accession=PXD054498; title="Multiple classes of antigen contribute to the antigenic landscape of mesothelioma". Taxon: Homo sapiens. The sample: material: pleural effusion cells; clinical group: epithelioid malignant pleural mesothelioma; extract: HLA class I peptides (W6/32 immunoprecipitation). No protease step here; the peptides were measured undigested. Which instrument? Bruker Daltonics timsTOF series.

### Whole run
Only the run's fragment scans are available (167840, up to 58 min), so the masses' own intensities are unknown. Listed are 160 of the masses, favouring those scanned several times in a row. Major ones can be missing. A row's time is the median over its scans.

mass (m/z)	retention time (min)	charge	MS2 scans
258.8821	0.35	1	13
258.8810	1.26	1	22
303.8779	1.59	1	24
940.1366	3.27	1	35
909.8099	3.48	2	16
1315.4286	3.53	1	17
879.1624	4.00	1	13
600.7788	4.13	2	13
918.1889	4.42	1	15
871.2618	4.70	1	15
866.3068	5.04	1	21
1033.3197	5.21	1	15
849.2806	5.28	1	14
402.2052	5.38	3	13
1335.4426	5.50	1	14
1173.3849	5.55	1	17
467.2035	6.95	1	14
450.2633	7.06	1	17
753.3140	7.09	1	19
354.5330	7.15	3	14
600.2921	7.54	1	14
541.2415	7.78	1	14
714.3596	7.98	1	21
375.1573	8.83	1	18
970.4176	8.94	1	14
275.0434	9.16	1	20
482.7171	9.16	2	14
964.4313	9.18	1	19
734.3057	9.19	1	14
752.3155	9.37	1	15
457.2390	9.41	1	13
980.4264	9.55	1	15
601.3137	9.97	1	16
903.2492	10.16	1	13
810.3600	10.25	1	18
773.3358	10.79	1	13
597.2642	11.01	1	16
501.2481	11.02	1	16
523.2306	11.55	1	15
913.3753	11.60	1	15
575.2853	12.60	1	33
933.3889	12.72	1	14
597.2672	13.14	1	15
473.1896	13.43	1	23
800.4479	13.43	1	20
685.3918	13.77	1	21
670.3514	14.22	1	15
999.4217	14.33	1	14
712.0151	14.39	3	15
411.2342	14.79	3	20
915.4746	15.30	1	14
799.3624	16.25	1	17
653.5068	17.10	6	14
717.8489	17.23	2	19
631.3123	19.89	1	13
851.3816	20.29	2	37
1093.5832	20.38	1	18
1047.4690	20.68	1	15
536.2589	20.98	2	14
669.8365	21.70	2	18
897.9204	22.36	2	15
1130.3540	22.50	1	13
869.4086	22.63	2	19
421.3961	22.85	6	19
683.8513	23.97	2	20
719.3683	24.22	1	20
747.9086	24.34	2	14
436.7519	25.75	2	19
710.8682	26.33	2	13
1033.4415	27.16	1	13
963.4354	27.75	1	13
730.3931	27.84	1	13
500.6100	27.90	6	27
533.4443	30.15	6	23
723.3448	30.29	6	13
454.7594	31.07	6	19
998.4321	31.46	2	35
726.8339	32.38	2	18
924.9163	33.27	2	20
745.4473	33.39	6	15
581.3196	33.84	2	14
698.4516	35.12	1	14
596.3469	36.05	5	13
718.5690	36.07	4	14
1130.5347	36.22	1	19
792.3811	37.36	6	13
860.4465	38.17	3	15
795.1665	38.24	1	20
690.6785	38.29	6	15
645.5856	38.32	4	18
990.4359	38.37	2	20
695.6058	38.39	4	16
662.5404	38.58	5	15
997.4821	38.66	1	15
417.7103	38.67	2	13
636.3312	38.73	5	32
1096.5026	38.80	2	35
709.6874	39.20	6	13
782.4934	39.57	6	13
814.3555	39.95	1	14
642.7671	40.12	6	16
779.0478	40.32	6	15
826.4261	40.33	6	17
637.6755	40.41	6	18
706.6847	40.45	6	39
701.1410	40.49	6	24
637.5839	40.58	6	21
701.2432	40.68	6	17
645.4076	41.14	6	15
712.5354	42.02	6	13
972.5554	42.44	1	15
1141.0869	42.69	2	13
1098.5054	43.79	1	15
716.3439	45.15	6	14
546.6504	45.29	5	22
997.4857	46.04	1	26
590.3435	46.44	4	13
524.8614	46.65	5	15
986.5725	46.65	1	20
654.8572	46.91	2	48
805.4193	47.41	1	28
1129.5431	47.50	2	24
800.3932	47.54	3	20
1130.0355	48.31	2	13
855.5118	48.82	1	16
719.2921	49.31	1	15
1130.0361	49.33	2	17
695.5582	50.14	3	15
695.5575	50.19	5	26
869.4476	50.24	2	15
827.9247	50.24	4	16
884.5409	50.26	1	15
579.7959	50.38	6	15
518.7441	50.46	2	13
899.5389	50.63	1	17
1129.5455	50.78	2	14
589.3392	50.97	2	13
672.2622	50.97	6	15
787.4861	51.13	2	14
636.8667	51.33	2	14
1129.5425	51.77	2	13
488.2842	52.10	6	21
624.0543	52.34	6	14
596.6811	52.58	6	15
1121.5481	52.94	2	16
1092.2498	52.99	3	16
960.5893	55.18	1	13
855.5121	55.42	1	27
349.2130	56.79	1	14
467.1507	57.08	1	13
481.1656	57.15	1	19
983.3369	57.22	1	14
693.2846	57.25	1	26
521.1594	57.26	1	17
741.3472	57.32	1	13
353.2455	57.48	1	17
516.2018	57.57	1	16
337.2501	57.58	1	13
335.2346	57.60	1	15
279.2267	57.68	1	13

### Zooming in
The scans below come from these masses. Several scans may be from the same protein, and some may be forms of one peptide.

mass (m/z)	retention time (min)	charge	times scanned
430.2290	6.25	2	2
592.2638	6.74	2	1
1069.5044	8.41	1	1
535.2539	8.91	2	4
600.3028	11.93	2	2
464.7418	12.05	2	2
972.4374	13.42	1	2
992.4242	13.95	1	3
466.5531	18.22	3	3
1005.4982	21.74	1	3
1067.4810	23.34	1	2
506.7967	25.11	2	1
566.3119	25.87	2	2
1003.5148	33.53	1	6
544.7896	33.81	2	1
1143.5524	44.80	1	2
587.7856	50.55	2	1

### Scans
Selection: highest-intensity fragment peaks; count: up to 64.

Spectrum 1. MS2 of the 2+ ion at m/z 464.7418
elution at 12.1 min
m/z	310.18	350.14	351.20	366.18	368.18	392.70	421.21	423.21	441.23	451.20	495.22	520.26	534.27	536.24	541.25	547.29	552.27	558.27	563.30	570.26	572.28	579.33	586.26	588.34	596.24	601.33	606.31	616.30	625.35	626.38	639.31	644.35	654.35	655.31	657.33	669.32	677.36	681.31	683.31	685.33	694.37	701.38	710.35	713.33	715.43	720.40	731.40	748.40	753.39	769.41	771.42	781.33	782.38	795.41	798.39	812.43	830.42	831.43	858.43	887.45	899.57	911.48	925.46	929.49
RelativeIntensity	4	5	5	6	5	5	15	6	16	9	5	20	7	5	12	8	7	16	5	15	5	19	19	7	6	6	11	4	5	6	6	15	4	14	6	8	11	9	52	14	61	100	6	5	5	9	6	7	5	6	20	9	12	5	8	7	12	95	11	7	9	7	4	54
ID: PHDIGYVK (confident)
Ion assignments: y5 (579.33) | y6 (694.37) | y7 (831.43) | b3 (350.14) | b5 (520.26) | b6 (683.31) | b7 (782.38) | y6-NH3 (677.36) | a6 (655.31) | HDI internal (366.18)

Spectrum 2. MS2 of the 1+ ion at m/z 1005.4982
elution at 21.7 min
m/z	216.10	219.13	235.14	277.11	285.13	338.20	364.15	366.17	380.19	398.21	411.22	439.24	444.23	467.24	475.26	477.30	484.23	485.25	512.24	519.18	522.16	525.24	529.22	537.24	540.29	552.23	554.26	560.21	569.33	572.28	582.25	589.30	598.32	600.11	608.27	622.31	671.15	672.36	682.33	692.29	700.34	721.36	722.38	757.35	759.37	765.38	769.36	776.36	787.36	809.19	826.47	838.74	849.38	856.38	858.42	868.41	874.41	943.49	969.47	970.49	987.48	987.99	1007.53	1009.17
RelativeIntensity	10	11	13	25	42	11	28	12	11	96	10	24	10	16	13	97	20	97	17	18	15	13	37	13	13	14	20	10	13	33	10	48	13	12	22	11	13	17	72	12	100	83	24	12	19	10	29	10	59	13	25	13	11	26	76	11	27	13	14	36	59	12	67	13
ID: FHLSSQSSL (confident)
Ion assignments: y2 (219.13) | y6 (608.27) | y7 (721.36) | y8 (858.42) | b2 (285.13) | b3 (398.21) | b4 (485.25) | b5 (572.28) | b6 (700.34) | b7 (787.36) | b8 (874.41) | b4-H2O (467.24) | b5-H2O (554.26) | b6-H2O (682.33) | b7-H2O (769.36) | b8-H2O (856.38) | a7 (759.37) | p-H2O (987.48) | SQ internal (216.10) | y7 isotope (722.38)

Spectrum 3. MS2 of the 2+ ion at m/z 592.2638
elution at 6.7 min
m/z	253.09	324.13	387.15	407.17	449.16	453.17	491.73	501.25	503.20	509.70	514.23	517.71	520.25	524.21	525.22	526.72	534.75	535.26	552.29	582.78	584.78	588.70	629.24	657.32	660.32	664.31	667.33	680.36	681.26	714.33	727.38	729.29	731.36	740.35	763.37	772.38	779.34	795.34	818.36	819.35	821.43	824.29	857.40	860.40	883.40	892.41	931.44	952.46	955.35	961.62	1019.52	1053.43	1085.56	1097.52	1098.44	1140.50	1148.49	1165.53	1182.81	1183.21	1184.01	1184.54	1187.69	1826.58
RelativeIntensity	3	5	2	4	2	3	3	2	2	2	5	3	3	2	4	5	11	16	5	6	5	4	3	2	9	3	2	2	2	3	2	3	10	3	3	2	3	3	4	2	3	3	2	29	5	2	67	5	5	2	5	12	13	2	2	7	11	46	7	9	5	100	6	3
ID: DHAEADRQEL (confident)
Ion assignments: y5 (660.32) | y6 (731.36) | y7 (860.40) | y8 (931.44) | y9++ (534.75) | b2 (253.09) | b3 (324.13) | b4 (453.17) | b5 (524.21) | b7 (795.34) | b9++ (526.72) | y6-NH3 (714.33) | b9-H2O++ (517.71) | AEAD internal (387.15)

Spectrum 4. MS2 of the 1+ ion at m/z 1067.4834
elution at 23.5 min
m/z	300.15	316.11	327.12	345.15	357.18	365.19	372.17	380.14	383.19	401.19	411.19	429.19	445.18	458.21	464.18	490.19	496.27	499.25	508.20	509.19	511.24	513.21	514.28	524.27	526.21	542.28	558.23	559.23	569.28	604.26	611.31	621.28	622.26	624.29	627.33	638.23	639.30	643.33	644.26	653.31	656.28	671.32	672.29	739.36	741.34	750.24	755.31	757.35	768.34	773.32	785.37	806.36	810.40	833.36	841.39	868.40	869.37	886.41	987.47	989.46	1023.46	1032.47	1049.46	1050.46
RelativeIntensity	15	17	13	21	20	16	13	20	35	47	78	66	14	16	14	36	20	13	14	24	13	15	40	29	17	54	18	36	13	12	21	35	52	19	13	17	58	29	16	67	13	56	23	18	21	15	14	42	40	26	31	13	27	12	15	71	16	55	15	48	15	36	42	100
ID: EEGIIENTY (tentative); or EEGLIENTY (tentative)
The sequence fits with Ile and with Leu.
Ion assignments for the first candidate: y4 (526.21) | y5 (639.30) | b3 (316.11) | b4 (429.19) | b5 (542.28) | b6 (671.32) | b7 (785.37) | b8 (886.41) | y4-H2O (508.20) | y4-NH3 (509.19) | y5-H2O (621.28) | y5-NH3 (622.26) | b4-H2O (411.19) | b5-H2O (524.27) | b6-H2O (653.31) | b7-NH3 (768.34) | b8-H2O (868.40) | b8-NH3 (869.37) | a4 (401.19) | a5 (514.28) | a6 (643.33) | p-H2O (1049.46) | p-NH3 (1050.46) | EGI internal (300.15) | IEN internal (357.18)

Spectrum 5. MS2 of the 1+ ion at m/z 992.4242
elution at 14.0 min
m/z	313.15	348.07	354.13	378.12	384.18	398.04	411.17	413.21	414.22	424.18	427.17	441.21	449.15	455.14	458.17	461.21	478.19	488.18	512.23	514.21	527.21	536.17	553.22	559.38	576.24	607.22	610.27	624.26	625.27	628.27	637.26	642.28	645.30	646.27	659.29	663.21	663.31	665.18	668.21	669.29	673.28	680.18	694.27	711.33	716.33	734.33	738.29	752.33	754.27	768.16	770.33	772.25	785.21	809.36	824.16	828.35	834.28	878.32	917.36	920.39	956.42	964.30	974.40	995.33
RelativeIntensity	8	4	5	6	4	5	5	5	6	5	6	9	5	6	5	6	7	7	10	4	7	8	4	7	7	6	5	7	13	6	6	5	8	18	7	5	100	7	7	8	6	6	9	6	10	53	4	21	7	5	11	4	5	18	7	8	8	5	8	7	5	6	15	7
ID: EEAPSQQGF (confident)
Ion assignments: y6 (663.31) | y7 (734.33) | b4 (427.17) | b5 (514.21) | b6 (642.28) | b7 (770.33) | y4-H2O (461.21) | y6-H2O (645.30) | y6-NH3 (646.27) | y7-H2O (716.33) | b6-H2O (624.26) | b6-NH3 (625.27) | b7-H2O (752.33) | b8-H2O (809.36) | p-H2O (974.40) | PSQ internal (313.15) | APSQ internal (384.18) | PSQQ internal (441.21)

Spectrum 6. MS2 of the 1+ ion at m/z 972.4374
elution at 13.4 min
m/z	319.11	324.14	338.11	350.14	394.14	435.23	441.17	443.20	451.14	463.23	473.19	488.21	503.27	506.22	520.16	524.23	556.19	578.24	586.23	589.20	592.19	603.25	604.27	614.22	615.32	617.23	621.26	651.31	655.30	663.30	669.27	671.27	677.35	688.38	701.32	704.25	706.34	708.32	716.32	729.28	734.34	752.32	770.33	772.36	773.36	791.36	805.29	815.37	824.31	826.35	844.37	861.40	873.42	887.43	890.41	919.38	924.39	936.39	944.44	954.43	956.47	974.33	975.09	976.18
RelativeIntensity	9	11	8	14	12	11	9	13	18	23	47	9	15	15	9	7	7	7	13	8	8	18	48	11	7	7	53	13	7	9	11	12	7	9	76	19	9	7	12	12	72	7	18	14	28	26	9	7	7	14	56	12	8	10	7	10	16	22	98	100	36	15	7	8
ID: EAAPHDIGY (confident)
Ion assignments: y5 (604.27) | y6 (701.32) | y7 (772.36) | b6 (621.26) | b7 (734.34) | b8 (791.36) | b6-H2O (603.25) | b7-H2O (716.32) | b8-H2O (773.36) | a7 (706.34) | p-H2O (954.43) | PHD internal (350.14) | PHDI internal (463.23)

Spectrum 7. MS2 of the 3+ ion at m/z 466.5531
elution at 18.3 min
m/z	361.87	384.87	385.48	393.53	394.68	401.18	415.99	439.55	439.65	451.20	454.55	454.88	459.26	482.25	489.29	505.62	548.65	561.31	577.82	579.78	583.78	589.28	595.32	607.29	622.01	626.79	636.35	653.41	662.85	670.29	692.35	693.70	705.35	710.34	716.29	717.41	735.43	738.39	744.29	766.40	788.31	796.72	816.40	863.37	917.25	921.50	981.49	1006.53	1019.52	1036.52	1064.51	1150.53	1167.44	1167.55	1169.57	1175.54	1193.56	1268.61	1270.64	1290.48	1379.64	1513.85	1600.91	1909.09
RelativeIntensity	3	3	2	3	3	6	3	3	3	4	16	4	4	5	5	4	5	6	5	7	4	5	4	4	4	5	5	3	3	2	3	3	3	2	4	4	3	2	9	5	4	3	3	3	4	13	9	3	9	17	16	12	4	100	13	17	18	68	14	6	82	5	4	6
ID: ETMDREFRKW (confident)
Ion assignments: y3 (489.29) | y4 (636.35) | y6 (921.50) | y7 (1036.52) | y8 (1167.55) | y9 (1268.61) | b9 (1193.56) | y7-NH3 (1019.52) | y8-NH3 (1150.53) | b6-H2O (744.29) | b9-H2O (1175.54) | DRE internal (401.18) | EFRK internal (561.31)

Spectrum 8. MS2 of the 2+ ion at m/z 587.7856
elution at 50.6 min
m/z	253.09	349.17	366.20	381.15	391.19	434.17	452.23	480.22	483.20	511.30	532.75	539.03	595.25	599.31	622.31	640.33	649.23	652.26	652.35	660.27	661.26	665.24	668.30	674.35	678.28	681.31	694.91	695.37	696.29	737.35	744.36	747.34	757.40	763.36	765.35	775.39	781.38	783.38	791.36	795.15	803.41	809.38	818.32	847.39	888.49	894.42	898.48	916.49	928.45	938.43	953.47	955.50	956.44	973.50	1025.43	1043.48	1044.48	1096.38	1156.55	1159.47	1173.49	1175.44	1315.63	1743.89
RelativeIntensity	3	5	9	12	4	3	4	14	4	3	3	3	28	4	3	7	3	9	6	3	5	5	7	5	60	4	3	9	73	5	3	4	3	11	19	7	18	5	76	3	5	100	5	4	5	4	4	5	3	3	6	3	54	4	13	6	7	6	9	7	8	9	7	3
ID: DHGAVDTIFSL (confident)
Ion assignments: y3 (366.20) | y6 (695.37) | b2 (253.09) | b4 (381.15) | b5 (480.22) | b6 (595.25) | b7 (696.29) | b8 (809.38) | b9 (956.44) | b10 (1043.48) | b7-H2O (678.28) | b8-H2O (791.36) | b9-H2O (938.43) | a5 (452.23) | a7 (668.30) | a8 (781.38) | a9 (928.45) | b10 isotope (1044.48)

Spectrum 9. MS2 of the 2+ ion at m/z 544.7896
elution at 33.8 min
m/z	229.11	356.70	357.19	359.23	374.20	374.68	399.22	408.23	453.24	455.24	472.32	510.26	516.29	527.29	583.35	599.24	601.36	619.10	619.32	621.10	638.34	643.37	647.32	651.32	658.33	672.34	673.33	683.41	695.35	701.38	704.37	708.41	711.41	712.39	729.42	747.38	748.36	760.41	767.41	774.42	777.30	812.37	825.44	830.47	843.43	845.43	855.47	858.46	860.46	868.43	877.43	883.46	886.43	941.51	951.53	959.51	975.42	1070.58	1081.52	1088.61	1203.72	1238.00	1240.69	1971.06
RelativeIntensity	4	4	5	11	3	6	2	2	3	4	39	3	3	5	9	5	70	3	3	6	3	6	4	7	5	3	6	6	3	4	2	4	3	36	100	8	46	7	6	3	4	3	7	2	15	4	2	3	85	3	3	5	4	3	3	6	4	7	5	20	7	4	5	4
ID: EVMQELRAL (confident)
Ion assignments: y3 (359.23) | y4 (472.32) | y5 (601.36) | y6 (729.42) | y7 (860.46) | y8 (959.51) | b2 (229.11) | b7 (886.43) | y5-H2O (583.35) | y6-H2O (711.41) | y6-NH3 (712.39) | y6-NH3++ (356.70) | y7-NH3 (843.43) | y8-H2O (941.51) | b5-H2O (599.24) | b7-H2O (868.43) | ELR internal (399.22) | QELR internal (527.29)

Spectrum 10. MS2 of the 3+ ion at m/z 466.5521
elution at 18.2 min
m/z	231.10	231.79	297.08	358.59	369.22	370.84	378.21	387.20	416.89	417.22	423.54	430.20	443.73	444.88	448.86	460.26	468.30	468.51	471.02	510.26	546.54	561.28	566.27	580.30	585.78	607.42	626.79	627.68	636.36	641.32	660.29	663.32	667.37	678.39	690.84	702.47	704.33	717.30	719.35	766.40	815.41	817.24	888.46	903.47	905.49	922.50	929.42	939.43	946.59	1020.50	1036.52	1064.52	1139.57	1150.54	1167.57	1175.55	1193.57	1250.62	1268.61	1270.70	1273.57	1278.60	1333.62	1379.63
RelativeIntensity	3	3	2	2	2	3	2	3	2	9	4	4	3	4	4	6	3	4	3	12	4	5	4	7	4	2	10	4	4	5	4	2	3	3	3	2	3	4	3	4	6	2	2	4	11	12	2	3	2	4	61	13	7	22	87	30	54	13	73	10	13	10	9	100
Same precursor as scan 7 and at about the same time. Shared peaks include that scan's b9, y4, y7, y8 and y9.
ID: ETMDREFRKW (leaning)
Ion assignments: y4 (636.36) | y7 (1036.52) | y8 (1167.57) | y9 (1268.61) | y9+++ (423.54) | b9 (1193.57) | y6-H2O (903.47) | y7-NH3++ (510.26) | y8-NH3 (1150.54) | y9-H2O (1250.62) | b9-H2O (1175.55)

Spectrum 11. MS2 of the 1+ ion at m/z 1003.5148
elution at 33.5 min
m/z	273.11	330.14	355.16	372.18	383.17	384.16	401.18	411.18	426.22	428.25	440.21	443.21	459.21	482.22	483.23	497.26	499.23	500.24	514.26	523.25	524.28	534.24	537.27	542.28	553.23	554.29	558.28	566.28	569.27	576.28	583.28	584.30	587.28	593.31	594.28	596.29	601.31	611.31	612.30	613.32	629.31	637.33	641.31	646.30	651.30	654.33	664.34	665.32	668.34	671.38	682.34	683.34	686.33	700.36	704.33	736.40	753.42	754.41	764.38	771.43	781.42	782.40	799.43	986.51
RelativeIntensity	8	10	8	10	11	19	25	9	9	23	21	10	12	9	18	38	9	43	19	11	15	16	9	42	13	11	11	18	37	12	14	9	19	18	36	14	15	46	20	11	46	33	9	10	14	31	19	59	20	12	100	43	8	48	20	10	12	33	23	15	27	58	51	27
ID: SVIQNSAVW (confident)
Ion assignments: y5 (576.28) | y6 (704.33) | b4 (428.25) | b5 (542.28) | b6 (629.31) | b7 (700.36) | b8 (799.43) | y5-H2O (558.28) | y6-H2O (686.33) | b5-H2O (524.28) | b6-H2O (611.31) | b6-NH3 (612.30) | b7-H2O (682.34) | b7-NH3 (683.34) | b8-H2O (781.42) | b8-NH3 (782.40) | a8 (771.43) | p-NH3 (986.51) | QNS internal (330.14) | NSAV internal (372.18) | QNSA internal (401.18) | b6-NH3 isotope (613.32)

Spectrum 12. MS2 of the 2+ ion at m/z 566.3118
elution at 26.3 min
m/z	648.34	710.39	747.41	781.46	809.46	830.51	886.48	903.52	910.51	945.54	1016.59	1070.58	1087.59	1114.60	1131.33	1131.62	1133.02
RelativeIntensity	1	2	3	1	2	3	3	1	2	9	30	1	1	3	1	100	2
ID: DIRVSRVTW (confident)
Ion assignments: y5 (648.34) | y6 (747.41) | y7 (903.52) | y8 (1016.59) | y7-NH3 (886.48) | b6-NH3 (710.39) | b7-NH3 (809.46) | b8-NH3 (910.51) | p (1131.62)

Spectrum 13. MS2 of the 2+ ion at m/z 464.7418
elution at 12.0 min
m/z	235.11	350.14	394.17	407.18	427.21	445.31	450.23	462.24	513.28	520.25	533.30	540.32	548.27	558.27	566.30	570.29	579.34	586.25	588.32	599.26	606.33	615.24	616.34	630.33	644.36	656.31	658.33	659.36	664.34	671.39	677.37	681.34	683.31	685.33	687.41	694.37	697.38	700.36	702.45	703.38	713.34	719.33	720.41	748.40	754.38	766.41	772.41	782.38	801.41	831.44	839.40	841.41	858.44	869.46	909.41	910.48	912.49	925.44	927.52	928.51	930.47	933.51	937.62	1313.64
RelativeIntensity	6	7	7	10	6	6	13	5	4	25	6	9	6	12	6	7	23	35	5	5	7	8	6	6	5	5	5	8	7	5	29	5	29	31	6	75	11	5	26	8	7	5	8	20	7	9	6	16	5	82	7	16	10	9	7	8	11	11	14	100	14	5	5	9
The same precursor as scan 1 and at about the same time. The peaks in common include that scan's b3, b5, b6, b7, y5, y6 and y7.
ID: PHDIGYVK (confident)
Ion assignments: y5 (579.34) | y6 (694.37) | y7 (831.44) | b2 (235.11) | b3 (350.14) | b5 (520.25) | b6 (683.31) | b7 (782.38) | y6-NH3 (677.37) | a7 (754.38)

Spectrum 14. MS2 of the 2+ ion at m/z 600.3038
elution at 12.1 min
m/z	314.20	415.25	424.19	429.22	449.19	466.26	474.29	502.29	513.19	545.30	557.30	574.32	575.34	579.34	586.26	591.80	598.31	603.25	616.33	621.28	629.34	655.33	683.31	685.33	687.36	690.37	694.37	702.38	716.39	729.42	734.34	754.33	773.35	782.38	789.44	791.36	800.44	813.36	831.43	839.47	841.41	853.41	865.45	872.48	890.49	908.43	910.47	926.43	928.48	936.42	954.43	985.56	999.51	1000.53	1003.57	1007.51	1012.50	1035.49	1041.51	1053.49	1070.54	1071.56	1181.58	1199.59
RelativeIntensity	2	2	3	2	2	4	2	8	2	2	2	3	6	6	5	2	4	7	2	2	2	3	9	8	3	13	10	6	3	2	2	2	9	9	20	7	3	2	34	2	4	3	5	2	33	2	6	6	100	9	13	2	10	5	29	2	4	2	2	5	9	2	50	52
Compared with scan 6, the neutral mass is about 227.16 Da heavier. Shared peaks include that scan's b7 and b8. Moved by the same mass: scan 6's y5 to 831.43 (y7 here), y6 to 928.48 (y8 here), y7 to 999.51 (y9 here).
ID: EAAPHDIGYVK (confident)
Ion assignments: y4 (466.26) | y5 (579.34) | y6 (694.37) | y7 (831.43) | y8 (928.48) | y9 (999.51) | y10 (1070.54) | b7 (734.34) | b8 (791.36) | b9 (954.43) | b10 (1053.49) | y8-H2O (910.47) | b6-H2O (603.25) | b8-H2O (773.35) | b9-H2O (936.42) | b10-H2O (1035.49) | a9 (926.43) | p-NH3++ (591.80) | p (1199.59) | DIGY internal (449.19) | PHDIGY internal (683.31) | y10 isotope (1071.56)

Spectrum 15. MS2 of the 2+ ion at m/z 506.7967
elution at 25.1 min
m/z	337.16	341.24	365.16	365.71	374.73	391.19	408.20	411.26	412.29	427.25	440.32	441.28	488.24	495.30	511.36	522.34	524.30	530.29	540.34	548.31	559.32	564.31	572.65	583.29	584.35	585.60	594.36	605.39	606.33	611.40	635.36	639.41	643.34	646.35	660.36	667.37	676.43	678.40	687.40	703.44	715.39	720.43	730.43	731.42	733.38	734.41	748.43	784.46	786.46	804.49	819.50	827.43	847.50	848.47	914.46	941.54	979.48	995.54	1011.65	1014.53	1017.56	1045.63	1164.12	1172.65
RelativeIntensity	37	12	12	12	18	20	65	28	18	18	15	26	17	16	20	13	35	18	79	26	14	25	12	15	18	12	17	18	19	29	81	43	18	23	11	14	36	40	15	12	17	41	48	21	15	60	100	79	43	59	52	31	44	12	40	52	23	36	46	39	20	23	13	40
ID: AHQAVKIVF (confident)
Ion assignments: y5 (605.39) | y6 (676.43) | y7 (804.49) | y8 (941.54) | b3 (337.16) | b4 (408.20) | b6 (635.36) | b7 (748.43) | b8 (847.50) | b7-H2O (730.43) | b7-NH3 (731.42) | b7-H2O++ (365.71) | a7 (720.43) | a8 (819.50) | VKI internal (341.24) | AVKI internal (412.29) | VKIV internal (440.32)

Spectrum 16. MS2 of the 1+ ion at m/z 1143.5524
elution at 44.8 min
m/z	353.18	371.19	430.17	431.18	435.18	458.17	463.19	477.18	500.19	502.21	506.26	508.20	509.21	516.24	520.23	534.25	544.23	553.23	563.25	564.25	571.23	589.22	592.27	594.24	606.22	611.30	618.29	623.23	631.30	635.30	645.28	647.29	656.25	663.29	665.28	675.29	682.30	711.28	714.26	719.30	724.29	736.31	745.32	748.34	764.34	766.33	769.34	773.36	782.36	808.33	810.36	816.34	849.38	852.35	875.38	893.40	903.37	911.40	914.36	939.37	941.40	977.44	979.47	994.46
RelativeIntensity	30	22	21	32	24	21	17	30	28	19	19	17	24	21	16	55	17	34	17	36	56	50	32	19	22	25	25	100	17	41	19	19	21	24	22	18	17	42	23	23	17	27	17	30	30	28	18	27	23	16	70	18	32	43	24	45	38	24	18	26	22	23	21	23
ID: EVAAYEFTTL (confident)
Ion assignments: y6 (773.36) | b4 (371.19) | b5 (534.25) | b6 (663.29) | b7 (810.36) | b8 (911.40) | b5-H2O (516.24) | b6-H2O (645.28) | b8-H2O (893.40) | a5 (506.26) | a6 (635.30) | a7 (782.36)

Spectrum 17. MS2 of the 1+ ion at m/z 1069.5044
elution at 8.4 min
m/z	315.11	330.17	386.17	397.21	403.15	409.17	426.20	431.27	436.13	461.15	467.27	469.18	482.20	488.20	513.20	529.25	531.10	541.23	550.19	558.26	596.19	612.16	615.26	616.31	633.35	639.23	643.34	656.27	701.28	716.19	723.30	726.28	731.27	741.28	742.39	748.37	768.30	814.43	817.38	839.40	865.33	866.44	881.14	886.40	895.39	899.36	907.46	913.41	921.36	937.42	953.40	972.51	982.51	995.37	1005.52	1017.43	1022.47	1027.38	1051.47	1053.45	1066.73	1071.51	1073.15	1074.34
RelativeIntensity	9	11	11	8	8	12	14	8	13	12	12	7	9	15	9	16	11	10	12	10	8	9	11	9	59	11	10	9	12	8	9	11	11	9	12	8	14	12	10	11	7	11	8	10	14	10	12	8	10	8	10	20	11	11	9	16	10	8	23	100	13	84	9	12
ID: SSFDMAQKR (confident)
Ion assignments: y3 (431.27) | y5 (633.35) | y6 (748.37) | b6 (639.23) | b8 (895.39) | y5-NH3 (616.31) | b5-H2O (550.19) | p-H2O (1051.47)

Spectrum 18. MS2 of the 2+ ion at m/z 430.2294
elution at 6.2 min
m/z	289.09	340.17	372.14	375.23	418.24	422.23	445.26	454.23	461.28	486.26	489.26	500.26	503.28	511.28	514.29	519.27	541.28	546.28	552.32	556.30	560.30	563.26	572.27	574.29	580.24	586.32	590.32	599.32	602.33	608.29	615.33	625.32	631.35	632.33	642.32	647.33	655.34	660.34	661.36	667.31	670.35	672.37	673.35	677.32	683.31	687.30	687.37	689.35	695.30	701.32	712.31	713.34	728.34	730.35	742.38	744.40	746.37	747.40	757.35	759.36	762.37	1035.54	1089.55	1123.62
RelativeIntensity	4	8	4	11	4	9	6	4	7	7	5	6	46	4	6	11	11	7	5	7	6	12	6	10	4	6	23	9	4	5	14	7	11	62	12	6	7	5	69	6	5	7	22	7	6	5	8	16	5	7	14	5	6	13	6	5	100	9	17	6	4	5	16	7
ID: no peptide assigned

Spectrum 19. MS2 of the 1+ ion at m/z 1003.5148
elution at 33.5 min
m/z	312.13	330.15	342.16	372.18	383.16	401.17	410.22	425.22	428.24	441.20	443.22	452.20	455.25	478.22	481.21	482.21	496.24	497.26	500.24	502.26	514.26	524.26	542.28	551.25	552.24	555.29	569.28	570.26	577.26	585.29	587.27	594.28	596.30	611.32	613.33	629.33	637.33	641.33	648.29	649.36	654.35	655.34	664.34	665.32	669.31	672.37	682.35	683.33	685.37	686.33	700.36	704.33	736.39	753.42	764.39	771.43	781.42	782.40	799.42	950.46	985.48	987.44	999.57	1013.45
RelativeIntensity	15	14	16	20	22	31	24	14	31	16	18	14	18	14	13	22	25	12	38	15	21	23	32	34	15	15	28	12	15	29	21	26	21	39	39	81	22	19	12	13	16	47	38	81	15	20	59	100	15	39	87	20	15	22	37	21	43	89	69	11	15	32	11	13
The same precursor as scan 11 and at about the same time. Shared peaks include that scan's b4, b5, b6, b7, b8 and y6.
ID: SVIQNSAVW (confident)
Ion assignments: y6 (704.33) | b4 (428.24) | b5 (542.28) | b6 (629.33) | b7 (700.36) | b8 (799.42) | y6-H2O (686.33) | b4-H2O (410.22) | b5-H2O (524.26) | b6-H2O (611.32) | b7-H2O (682.35) | b7-NH3 (683.33) | b8-H2O (781.42) | b8-NH3 (782.40) | a7 (672.37) | a8 (771.43) | p-H2O (985.48) | NSAV internal (372.18) | QNSA internal (401.17) | IQNS internal (443.22) | VIQN internal (455.25)

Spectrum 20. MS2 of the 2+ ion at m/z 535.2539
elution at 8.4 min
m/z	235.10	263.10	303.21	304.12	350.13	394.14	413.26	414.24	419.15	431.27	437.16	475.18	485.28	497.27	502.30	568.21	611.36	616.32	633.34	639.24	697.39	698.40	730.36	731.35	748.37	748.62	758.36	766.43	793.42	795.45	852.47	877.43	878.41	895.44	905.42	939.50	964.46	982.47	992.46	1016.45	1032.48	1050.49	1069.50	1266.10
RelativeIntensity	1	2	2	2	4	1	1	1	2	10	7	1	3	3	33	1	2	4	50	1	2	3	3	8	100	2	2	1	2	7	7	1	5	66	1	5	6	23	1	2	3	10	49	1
Same neutral mass as scan 17, at another charge and at about the same time. Shared peaks include that scan's b6, y3, y5 and y6.
ID: SSFDMAQKR (confident)
Ion assignments: y2 (303.21) | y3 (431.27) | y4 (502.30) | y5 (633.34) | y6 (748.37) | y7 (895.44) | y8 (982.47) | b4 (437.16) | b5 (568.21) | b6 (639.24) | y3-H2O (413.26) | y3-NH3 (414.24) | y4-NH3 (485.28) | y5-NH3 (616.32) | y6-H2O (730.36) | y6-NH3 (731.35) | y7-H2O (877.43) | y7-NH3 (878.41) | y8-H2O (964.46) | b3-H2O (304.12) | b4-H2O (419.15) | p (1069.50) | SF internal (235.10) | FD internal (263.10) | SFD internal (350.13) | FDM internal (394.14)

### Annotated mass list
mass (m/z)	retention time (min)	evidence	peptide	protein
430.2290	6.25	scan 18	unknown	-
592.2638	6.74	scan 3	DHAEADRQEL	SKIL
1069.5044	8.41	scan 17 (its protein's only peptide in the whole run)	SSFDMAQKR	RGS5 (rests on one peptide)
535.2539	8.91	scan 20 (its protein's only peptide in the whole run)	SSFDMAQKR	RGS5 (rests on one peptide)
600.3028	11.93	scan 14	EAAPHDIGYVK	NAGK
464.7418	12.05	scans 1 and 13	PHDIGYVK	NAGK
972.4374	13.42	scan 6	EAAPHDIGY	NAGK
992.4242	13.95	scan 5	EEAPSQQGF	ZNF548
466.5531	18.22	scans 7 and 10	ETMDREFRKW	DOT1L
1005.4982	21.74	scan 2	FHLSSQSSL	SKIL
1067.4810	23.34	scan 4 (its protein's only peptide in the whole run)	EEGIIENTY (I or L uncertain)	RNF121 (or a close relative) (rests on one peptide)
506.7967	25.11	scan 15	AHQAVKIVF	NAGK
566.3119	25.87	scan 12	DIRVSRVTW	CORO1B (or a close relative)
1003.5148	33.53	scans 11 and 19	SVIQNSAVW	MGAT4A
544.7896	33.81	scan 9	EVMQELRAL	CORO1B
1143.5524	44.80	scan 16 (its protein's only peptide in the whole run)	EVAAYEFTTL	DRG1 (rests on one peptide)
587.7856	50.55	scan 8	DHGAVDTIFSL	BRAT1

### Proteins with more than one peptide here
- Scans 1, 6, 13, 14 and 15: 4 peptides of N-acetyl-D-glucosamine kinase (NAGK, Q9UJ70). These scans cover residues 160-168 and 175-185 of its 344 residues.
- Scans 2 and 3: 2 peptides of Ski-like protein (SKIL, P12757). These scans cover residues 93-101 and 641-650 of its 684 residues.
- Scans 9 and 12: 2 peptides of Coronin-1B (CORO1B, Q9BR76). These scans cover residues 28-36 and 455-463 of its 489 residues. 1 of the peptides could also come from a close relative.